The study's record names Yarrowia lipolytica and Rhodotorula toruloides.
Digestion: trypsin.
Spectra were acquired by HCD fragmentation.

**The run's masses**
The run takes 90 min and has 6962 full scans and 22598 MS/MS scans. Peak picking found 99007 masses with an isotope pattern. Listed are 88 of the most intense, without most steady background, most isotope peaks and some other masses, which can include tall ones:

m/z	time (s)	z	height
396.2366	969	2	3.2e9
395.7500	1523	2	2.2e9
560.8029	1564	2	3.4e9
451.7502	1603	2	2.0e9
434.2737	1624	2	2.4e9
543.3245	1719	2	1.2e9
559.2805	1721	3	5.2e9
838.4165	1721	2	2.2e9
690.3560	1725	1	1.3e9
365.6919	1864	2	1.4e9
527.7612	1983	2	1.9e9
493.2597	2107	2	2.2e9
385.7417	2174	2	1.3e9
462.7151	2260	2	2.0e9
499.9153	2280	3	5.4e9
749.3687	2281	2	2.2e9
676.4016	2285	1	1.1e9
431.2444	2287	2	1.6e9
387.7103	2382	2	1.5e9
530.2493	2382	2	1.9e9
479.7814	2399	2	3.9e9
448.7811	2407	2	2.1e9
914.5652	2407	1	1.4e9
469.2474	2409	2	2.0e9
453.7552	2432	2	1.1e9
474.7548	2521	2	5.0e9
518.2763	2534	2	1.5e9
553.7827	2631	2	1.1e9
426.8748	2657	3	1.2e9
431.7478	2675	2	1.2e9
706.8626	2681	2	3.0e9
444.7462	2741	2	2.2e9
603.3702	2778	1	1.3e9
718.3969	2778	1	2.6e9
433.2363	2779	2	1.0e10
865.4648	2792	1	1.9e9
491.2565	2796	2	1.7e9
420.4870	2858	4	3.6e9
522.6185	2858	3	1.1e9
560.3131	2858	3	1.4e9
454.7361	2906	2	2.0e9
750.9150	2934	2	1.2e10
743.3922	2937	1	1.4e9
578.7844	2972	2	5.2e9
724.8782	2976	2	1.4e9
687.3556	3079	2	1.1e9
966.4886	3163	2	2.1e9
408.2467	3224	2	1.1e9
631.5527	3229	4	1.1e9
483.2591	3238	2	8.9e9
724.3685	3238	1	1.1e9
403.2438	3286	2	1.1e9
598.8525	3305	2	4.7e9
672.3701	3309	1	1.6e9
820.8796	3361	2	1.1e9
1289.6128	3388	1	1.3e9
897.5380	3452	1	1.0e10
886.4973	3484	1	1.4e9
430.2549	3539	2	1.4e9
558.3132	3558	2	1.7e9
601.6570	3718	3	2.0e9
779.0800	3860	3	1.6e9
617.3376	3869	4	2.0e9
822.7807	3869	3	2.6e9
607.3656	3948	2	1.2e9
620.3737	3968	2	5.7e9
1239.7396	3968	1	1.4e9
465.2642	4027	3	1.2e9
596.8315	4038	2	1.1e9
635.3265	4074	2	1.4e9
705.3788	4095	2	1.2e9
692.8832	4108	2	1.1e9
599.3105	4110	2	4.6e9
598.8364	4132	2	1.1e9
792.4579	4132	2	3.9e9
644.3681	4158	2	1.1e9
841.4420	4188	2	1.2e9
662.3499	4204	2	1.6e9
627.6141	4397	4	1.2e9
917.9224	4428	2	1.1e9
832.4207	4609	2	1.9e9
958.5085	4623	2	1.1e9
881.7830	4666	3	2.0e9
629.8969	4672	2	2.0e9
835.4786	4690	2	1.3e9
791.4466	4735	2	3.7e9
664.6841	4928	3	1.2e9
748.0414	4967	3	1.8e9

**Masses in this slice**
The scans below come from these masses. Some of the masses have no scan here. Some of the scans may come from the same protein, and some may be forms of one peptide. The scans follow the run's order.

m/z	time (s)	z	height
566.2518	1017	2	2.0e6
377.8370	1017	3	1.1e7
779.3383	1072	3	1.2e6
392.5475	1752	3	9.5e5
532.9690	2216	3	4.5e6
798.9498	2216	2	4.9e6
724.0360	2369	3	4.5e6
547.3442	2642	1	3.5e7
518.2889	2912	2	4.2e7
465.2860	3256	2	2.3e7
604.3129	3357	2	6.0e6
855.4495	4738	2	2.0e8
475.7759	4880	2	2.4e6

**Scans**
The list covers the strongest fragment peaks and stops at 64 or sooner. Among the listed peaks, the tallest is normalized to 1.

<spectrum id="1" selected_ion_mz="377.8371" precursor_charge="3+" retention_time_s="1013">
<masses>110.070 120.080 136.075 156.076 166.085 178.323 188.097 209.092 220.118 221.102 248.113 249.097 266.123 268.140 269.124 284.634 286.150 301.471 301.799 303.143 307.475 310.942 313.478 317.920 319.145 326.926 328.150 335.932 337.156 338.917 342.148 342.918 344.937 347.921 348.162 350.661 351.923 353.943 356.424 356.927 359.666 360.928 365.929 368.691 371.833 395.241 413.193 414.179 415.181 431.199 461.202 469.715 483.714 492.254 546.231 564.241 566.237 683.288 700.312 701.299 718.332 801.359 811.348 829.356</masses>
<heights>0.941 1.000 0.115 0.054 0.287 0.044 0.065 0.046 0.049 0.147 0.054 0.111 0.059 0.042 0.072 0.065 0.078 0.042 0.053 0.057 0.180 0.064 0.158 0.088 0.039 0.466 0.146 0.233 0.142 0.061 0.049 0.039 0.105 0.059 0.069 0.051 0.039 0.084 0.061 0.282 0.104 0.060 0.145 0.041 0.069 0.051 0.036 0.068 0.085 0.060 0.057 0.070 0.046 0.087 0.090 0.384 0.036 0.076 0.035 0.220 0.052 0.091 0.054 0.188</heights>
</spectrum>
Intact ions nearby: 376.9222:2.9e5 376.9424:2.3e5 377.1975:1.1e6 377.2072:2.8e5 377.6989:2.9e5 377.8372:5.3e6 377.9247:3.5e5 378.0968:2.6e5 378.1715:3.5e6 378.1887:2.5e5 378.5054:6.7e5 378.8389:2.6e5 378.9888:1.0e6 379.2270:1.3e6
Likeliest peptide: ERYDHQHF (99%)
Annotation:
immonium H 110.070
immonium F 120.080
immonium Y 136.075
y1 166.085
internal HQ 266.123
b2-H2O 268.140
b2-NH3 269.124
y4^2+ 284.634
b2 286.150
y2 303.143
y5^2+ 342.148
p-H2O^3+ 371.833
y3-H2O 413.193
y3-NH3 414.179
b6^2+ 415.181
y3 431.199
b7^2+ 483.714
b4-H2O 546.231
b4 564.241
y5 683.288
b5 701.299
a6 801.359
b6-H2O 811.348
b6 829.356

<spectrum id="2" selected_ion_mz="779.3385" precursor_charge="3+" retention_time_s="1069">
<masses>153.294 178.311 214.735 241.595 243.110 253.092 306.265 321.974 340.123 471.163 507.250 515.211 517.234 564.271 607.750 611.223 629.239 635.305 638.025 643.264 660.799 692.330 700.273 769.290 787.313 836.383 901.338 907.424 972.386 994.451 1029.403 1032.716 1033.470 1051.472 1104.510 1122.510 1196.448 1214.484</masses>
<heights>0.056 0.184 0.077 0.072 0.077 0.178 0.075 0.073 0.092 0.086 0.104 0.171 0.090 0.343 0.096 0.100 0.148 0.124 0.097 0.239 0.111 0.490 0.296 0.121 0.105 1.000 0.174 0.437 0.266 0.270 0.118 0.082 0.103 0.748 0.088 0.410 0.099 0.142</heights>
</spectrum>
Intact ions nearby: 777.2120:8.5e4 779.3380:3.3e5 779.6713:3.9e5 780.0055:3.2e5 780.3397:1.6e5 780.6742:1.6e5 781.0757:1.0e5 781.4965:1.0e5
Likeliest peptide: DHSMSAASGGAGGQAGSAGSGAGGSSTR (90%)
Annotation:
internal GGQ 243.110
b2 253.092
b3 340.123
b4 471.163
y5 507.250
b12^2+ 515.211
y13-H2O^2+ 517.234
y6 564.271
b14^2+ 607.750
b6-H2O 611.223
b6 629.239
y7 635.305
b15^2+ 643.264
y8 692.330
b7 700.273
b8-H2O 769.290
b8 787.313
y10 836.383
b10 901.338
y11 907.424
b11 972.386
y12 994.451
b12 1029.403
y13-H2O 1033.470
y13 1051.472
y14-H2O 1104.510
y14 1122.510
b14 1214.484

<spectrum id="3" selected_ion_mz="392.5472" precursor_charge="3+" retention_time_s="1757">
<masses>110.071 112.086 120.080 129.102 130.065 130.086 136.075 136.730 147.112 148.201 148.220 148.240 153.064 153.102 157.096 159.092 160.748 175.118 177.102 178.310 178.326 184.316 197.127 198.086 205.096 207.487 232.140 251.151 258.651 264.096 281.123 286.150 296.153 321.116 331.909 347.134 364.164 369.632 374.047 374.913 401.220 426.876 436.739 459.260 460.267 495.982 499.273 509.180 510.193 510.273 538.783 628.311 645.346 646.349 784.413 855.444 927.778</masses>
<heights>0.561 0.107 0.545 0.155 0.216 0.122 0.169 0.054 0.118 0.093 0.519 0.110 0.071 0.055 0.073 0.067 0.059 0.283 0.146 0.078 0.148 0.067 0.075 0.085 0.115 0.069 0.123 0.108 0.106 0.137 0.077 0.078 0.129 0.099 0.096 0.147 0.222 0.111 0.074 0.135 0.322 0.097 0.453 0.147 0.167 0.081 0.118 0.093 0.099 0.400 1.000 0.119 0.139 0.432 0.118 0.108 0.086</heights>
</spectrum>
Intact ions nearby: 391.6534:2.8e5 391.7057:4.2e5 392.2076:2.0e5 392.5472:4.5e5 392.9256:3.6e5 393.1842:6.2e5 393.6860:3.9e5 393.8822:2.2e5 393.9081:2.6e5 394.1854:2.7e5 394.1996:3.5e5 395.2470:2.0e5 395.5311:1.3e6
Likeliest peptide: VGFAGVEGQRR (99%)
Annotation:
immonium R-NH3 112.086
immonium F 120.080
a2 129.102
b2 157.096
y1 175.118
internal GF-CO 177.102
internal GF 205.096
y4^2+ 258.651
b3-H2O 286.150
y7^2+ 401.220
y8^2+ 436.739
y4-NH3 499.273
y9^2+ 510.273
y10^2+ 538.783
y5-NH3 628.311
y5 645.346
y7-NH3 784.413
y8-NH3 855.444

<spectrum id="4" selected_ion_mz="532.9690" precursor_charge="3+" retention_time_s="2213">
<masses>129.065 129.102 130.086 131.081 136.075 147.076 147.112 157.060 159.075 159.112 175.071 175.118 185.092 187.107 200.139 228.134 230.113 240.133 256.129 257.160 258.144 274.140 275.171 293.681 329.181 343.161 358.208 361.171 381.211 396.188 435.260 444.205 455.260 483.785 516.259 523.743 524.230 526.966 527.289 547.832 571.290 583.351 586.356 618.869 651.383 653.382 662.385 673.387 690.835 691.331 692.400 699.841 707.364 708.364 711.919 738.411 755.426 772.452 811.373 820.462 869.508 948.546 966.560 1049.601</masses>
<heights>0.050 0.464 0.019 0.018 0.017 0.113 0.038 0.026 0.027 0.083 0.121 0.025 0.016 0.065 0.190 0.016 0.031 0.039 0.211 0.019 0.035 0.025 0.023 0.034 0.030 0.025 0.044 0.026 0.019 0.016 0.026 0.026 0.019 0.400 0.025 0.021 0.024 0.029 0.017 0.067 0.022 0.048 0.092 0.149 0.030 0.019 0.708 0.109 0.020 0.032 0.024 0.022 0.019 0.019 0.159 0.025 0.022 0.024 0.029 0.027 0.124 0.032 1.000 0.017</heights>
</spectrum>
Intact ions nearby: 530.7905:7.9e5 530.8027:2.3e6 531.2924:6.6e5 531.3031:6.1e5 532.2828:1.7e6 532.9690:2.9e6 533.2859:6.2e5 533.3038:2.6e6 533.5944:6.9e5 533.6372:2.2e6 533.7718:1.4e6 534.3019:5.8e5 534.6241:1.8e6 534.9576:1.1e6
Likeliest peptide: SSVSAAKPPVSPTLQK (99%)
Annotation:
y1-H2O 129.102
y1-NH3 130.086
internal SA-CO 131.081
a2 147.076
y1 147.112
b2-H2O 157.060
internal SA 159.075
internal SV-CO 159.112
b2 175.071
internal SP 185.092
internal SV 187.107
internal AK 200.139
internal SAA 230.113
b3-H2O 256.129
y2-H2O 257.160
y2-NH3 258.144
b3 274.140
y2 275.171
y5^2+ 293.681
internal VSAA 329.181
b4-H2O 343.161
internal SAAK 358.208
b4 361.171
internal PPVS 381.211
y8^2+ 435.260
y9^2+ 483.785
p-H2O^3+ 526.966
p-NH3^3+ 527.289
y10^2+ 547.832
y11^2+ 583.351
y5 586.356
y12^2+ 618.869
y13-H2O^2+ 653.382
y13^2+ 662.385
y6 673.387
y14^2+ 711.919
y7 772.452
y8 869.508
y9-H2O 948.546
y9 966.560

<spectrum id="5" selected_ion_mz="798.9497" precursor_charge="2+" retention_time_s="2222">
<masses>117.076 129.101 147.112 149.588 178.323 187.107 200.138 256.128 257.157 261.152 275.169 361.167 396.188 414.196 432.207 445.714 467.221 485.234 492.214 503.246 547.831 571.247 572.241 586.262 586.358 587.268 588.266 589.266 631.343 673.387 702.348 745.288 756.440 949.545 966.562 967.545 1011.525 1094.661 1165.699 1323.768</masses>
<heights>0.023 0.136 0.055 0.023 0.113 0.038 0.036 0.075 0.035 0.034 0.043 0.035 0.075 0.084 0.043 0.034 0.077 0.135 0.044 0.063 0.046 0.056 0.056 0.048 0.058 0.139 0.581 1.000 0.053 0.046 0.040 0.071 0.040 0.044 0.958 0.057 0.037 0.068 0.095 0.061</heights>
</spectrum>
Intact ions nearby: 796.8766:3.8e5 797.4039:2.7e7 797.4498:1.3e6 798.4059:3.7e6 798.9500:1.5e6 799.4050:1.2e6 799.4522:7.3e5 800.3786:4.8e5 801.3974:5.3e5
The same neutral mass as scan 4, in a different charge state and at about the same time. Recurring here: that scan's b4, y1, y2, y5, y6, y9 and y10^2+.
Likeliest peptide: SSVSAAKPPVSPTLQK (99%)
Annotation:
y1-H2O 129.101
y1 147.112
internal SV 187.107
internal AK 200.138
b3-H2O 256.128
y2 275.169
b4 361.167
b5-H2O 414.196
b5 432.207
b6-H2O 485.234
b6 503.246
y10^2+ 547.831
y5 586.358
b7 631.343
y6 673.387
y9-NH3 949.545
y9 966.562
y10 1094.661
y11 1165.699
y13 1323.768

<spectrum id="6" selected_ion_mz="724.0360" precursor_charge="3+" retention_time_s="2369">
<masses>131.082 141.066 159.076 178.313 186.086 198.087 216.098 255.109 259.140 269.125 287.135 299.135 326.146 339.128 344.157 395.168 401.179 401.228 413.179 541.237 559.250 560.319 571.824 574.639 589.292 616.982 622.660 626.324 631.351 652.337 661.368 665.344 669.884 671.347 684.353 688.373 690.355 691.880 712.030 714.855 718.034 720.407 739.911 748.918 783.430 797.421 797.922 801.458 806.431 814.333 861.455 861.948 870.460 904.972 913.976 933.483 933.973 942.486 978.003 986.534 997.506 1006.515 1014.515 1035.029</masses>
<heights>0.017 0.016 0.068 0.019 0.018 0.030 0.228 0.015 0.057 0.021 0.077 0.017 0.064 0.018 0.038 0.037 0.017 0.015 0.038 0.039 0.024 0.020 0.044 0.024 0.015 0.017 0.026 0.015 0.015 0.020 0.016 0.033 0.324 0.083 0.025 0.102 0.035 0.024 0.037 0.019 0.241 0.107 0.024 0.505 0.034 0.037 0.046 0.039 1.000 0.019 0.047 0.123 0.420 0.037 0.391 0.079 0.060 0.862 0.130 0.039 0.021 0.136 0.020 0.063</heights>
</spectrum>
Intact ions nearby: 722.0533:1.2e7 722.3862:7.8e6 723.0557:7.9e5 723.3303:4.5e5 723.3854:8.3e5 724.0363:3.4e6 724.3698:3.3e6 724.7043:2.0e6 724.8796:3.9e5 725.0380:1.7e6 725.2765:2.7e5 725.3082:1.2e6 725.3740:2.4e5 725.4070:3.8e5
Likeliest peptide: TGGAGSQN(deam)GTPVRGGALGASQLGR (99%)
Annotation:
a2 131.082
b2-H2O 141.066
b2 159.076
internal GGA 186.086
b3-H2O 198.087
b3 216.098
a4 259.140
b4-H2O 269.125
b4 287.135
b5-H2O 326.146
b5 344.157
y8^2+ 401.228
b6-H2O 413.179
b7-H2O 541.237
b7 559.250
y5 560.319
y12^2+ 571.824
y6 631.351
y21^3+ 652.337
y14-NH3^2+ 661.368
y14^2+ 669.884
y7-NH3 671.347
y7 688.373
y23^3+ 690.355
p-H2O^3+ 718.034
y15^2+ 720.407
y16-H2O^2+ 739.911
y16^2+ 748.918
y17-H2O^2+ 797.421
y17-NH3^2+ 797.922
y8 801.458
y17^2+ 806.431
b10-H2O 814.333
y18-H2O^2+ 861.455
y18-NH3^2+ 861.948
y18^2+ 870.460
y19-H2O^2+ 904.972
y19^2+ 913.976
y20-H2O^2+ 933.483
y20-NH3^2+ 933.973
y20^2+ 942.486
y21^2+ 978.003
y11 986.534
y22-H2O^2+ 997.506
y22^2+ 1006.515
y23^2+ 1035.029

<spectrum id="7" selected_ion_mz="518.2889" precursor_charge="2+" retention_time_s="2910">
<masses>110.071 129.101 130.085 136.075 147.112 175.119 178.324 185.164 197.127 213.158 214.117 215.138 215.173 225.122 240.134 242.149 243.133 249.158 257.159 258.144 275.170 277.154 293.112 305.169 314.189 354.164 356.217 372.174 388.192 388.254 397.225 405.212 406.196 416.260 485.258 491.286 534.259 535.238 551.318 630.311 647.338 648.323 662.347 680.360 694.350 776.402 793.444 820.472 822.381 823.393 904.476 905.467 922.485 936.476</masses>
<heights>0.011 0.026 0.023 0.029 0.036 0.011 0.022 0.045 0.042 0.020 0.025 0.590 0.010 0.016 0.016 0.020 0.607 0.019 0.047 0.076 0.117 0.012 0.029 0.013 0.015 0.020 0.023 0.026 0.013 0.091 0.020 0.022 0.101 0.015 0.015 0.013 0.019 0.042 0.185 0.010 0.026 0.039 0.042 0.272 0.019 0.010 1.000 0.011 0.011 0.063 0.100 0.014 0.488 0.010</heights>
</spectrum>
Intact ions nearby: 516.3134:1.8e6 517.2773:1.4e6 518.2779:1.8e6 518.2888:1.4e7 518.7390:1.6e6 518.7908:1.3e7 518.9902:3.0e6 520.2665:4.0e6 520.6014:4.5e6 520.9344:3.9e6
Likeliest peptide: IEIEYIQK (99%)
Annotation:
y1-H2O 129.101
y1-NH3 130.085
immonium Y 136.075
y1 147.112
a2 215.138
b2-H2O 225.122
internal IQ 242.149
b2 243.133
internal YI-CO 249.158
y2-H2O 257.159
y2-NH3 258.144
y2 275.170
internal YI 277.154
internal EY 293.112
internal EIE-H2O 354.164
b3 356.217
internal EIE 372.174
y3 388.254
y6^2+ 397.225
internal YIQ 405.212
internal IEY 406.196
b4 485.258
internal EIEY 535.238
y4 551.318
b5-H2O 630.311
b5 648.323
y5-H2O 662.347
y5 680.360
y6 793.444
y7-H2O 904.476
y7-NH3 905.467
y7 922.485

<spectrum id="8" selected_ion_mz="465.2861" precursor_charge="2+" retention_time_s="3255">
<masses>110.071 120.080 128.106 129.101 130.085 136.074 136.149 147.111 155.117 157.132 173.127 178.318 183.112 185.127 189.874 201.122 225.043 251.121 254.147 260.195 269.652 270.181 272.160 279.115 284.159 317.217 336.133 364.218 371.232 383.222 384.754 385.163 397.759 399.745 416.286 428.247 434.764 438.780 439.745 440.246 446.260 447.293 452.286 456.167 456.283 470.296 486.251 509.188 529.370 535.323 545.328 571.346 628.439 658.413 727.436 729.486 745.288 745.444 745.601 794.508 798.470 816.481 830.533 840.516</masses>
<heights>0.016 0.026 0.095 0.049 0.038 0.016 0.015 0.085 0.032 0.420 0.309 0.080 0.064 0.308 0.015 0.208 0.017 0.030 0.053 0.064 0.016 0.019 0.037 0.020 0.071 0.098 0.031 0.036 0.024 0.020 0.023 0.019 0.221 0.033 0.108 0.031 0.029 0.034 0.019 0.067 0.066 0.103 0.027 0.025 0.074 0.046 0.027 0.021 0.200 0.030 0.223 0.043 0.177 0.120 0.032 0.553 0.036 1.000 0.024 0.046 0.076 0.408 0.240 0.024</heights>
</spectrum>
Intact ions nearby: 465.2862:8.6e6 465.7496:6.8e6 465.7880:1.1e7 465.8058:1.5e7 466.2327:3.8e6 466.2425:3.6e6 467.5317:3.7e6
Likeliest peptide: LASLVEGLK (99%)
Annotation:
y1-H2O 129.101
y1-NH3 130.085
y1 147.111
a2 157.132
internal SL-CO 173.127
internal SL-H2O 183.112
b2 185.127
internal SL 201.122
b3-H2O 254.147
y2 260.195
b3 272.160
y3 317.217
y7-H2O^2+ 364.218
y4-H2O 428.247
y4 446.260
p-H2O^2+ 456.283
y5 545.328
y6 658.413
y7-H2O 727.436
y7 745.444
y8-H2O 798.470
y8 816.481

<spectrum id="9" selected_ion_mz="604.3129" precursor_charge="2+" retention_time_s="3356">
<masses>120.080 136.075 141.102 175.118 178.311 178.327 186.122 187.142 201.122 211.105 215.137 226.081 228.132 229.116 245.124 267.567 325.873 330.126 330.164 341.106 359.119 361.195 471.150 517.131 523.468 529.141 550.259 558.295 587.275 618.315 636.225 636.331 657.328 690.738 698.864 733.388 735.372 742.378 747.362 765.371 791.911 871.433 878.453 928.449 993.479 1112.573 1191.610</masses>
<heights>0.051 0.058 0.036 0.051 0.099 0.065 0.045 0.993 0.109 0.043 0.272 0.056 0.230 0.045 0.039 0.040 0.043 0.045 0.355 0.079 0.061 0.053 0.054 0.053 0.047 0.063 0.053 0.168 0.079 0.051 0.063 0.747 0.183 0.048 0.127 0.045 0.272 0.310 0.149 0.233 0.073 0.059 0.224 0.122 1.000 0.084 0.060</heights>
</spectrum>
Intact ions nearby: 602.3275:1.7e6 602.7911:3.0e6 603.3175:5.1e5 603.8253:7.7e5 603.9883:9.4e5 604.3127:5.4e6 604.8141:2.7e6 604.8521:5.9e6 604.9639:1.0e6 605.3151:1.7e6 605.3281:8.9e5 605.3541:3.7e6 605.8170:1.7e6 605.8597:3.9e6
Likeliest peptide: TLDIEPGFSTK (90%)
Annotation:
immonium F 120.080
a2 187.142
internal LD-CO 201.122
b2 215.137
internal LD 229.116
b3 330.164
y6-H2O 618.315
y6 636.331
y7-H2O 747.362
y7 765.371
y8 878.453
y9 993.479

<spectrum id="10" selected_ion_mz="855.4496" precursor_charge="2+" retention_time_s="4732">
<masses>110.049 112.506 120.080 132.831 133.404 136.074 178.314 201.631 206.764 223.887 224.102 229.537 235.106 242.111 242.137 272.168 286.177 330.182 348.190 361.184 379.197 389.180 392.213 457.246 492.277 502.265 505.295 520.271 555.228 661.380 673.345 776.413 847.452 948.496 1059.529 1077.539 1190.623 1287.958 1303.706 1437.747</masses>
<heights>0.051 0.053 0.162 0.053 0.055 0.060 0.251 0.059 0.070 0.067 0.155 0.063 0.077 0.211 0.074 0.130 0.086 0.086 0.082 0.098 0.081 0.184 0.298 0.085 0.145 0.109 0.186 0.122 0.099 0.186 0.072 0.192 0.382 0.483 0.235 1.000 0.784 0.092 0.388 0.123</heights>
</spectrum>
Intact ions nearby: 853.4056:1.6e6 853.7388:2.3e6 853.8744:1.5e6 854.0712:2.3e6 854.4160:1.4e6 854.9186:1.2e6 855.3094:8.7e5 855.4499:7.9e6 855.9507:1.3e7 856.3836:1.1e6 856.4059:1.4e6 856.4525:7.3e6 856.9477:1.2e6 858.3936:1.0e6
Likeliest peptide: ATSFLIETADGVISGTK (99%)
Annotation:
immonium F 120.080
internal SF 235.106
b3-H2O 242.111
internal SFL-H2O 330.182
internal SFL 348.190
b4-H2O 389.180
y4 392.213
a5 492.277
b5-H2O 502.265
y5 505.295
b5 520.271
y7 661.380
y8 776.413
y9 847.452
y10 948.496
y11-H2O 1059.529
y11 1077.539
y12 1190.623
y13 1303.706

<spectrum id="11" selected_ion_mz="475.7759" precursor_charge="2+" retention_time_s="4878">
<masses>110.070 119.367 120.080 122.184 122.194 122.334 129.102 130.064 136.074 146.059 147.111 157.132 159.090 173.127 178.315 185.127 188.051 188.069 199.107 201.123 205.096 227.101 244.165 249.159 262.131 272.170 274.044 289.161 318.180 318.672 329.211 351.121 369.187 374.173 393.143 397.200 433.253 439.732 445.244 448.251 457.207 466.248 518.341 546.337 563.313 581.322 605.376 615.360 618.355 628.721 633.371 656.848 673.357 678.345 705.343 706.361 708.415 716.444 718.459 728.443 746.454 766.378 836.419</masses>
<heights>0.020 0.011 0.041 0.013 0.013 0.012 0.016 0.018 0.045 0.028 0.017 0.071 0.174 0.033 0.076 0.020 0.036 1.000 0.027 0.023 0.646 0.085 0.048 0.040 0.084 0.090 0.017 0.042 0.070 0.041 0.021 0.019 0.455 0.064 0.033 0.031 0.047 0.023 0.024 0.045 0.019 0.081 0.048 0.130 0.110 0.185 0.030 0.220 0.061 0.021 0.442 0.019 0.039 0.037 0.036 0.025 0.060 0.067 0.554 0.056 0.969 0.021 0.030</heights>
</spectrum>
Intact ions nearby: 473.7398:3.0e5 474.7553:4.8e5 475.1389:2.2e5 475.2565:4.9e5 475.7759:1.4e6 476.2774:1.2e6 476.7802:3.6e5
Likeliest peptide: RYLISLW (90%)
Annotation:
immonium Y 136.074
immonium W 159.090
internal IS-CO 173.127
internal IS 201.123
y1 205.096
y2 318.180
b3 433.253
a4 518.341
b4 546.337
a5 605.376
b5-H2O 615.360
b5 633.371
a6 718.459
b6-H2O 728.443
b6 746.454

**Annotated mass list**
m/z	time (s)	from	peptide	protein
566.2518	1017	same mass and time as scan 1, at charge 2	ERYDHQHF	BY PROTMAP: gi|630343015|ref|XP_007860808.1| ANTH-domain-containing protein [Gloeophyllum trabeum ATCC 11539] gi|521730305|gb|EPQ60388.1| ANTH-domain-containing protein [Gloeophyllum trabeum ATCC 1... (A0A0K3CEC7)
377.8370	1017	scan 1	ERYDHQHF	BY PROTMAP: gi|630343015|ref|XP_007860808.1| ANTH-domain-containing protein [Gloeophyllum trabeum ATCC 11539] gi|521730305|gb|EPQ60388.1| ANTH-domain-containing protein [Gloeophyllum trabeum ATCC 1... (A0A0K3CEC7)
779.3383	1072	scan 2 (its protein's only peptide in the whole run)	DHSMSAASGGAGGQAGSAGSGAGGSSTR	RHTO0S07e04170g1_1 (A0A061AZ07) (rests on one peptide)
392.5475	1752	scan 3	VGFAGVEGQRR	Eukaryotic translation initiation factor 3 subunit L (A0A0K3CG87)
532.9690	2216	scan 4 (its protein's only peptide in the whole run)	SSVSAAKPPVSPTLQK	Proteophosphoglycan ppg4 (A0A2T0AD27) (rests on one peptide)
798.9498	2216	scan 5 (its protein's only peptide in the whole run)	SSVSAAKPPVSPTLQK	Proteophosphoglycan ppg4 (A0A2T0AD27) (rests on one peptide)
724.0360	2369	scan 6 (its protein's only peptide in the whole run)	TGGAGSQN(deam)GTPVRGGALGASQLGR	Nucleoporin NSP1 (A0A0K3C6M9) (rests on one peptide)
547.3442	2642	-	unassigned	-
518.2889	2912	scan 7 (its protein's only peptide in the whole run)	IEIEYIQK	a variant or close relative of BRCA1-associated protein (A0A511KF92) (rests on one peptide)
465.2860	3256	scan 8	LASLVEGLK	BY PROTMAP: gi|630343015|ref|XP_007860808.1| ANTH-domain-containing protein [Gloeophyllum trabeum ATCC 11539] gi|521730305|gb|EPQ60388.1| ANTH-domain-containing protein [Gloeophyllum trabeum ATCC 1... (A0A0K3CEC7)
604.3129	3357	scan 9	TLDIEPGFSTK	Eukaryotic translation initiation factor 3 subunit L (A0A0K3CG87)
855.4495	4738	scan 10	ATSFLIETADGVISGTK	BY PROTMAP: gi|630343015|ref|XP_007860808.1| ANTH-domain-containing protein [Gloeophyllum trabeum ATCC 11539] gi|521730305|gb|EPQ60388.1| ANTH-domain-containing protein [Gloeophyllum trabeum ATCC 1... (A0A0K3CEC7)
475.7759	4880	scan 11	RYLISLW	Eukaryotic translation initiation factor 3 subunit L (A0A0K3CG87)

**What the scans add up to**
- Scans 1, 8 and 10: 3 peptides of BY PROTMAP: gi|630343015|ref|XP_007860808.1| ANTH-domain-containing protein [Gloeophyllum trabeum ATCC 11539] gi|521730305|gb|EPQ60388.1| ANTH-domain-containing protein [Gloeophyllum trabeum ATCC 1... (FGENESH: predicted gene_5.306, A0A0K3CEC7). These scans cover residues 255-262, 815-823 and 941-957 of its 1073 residues.
- Scans 3, 9 and 11: 3 peptides of Eukaryotic translation initiation factor 3 subunit L (FGENESH: predicted gene_7.194, A0A0K3CG87). These scans cover residues 63-69, 578-588 and 1398-1408 of its 2115 residues.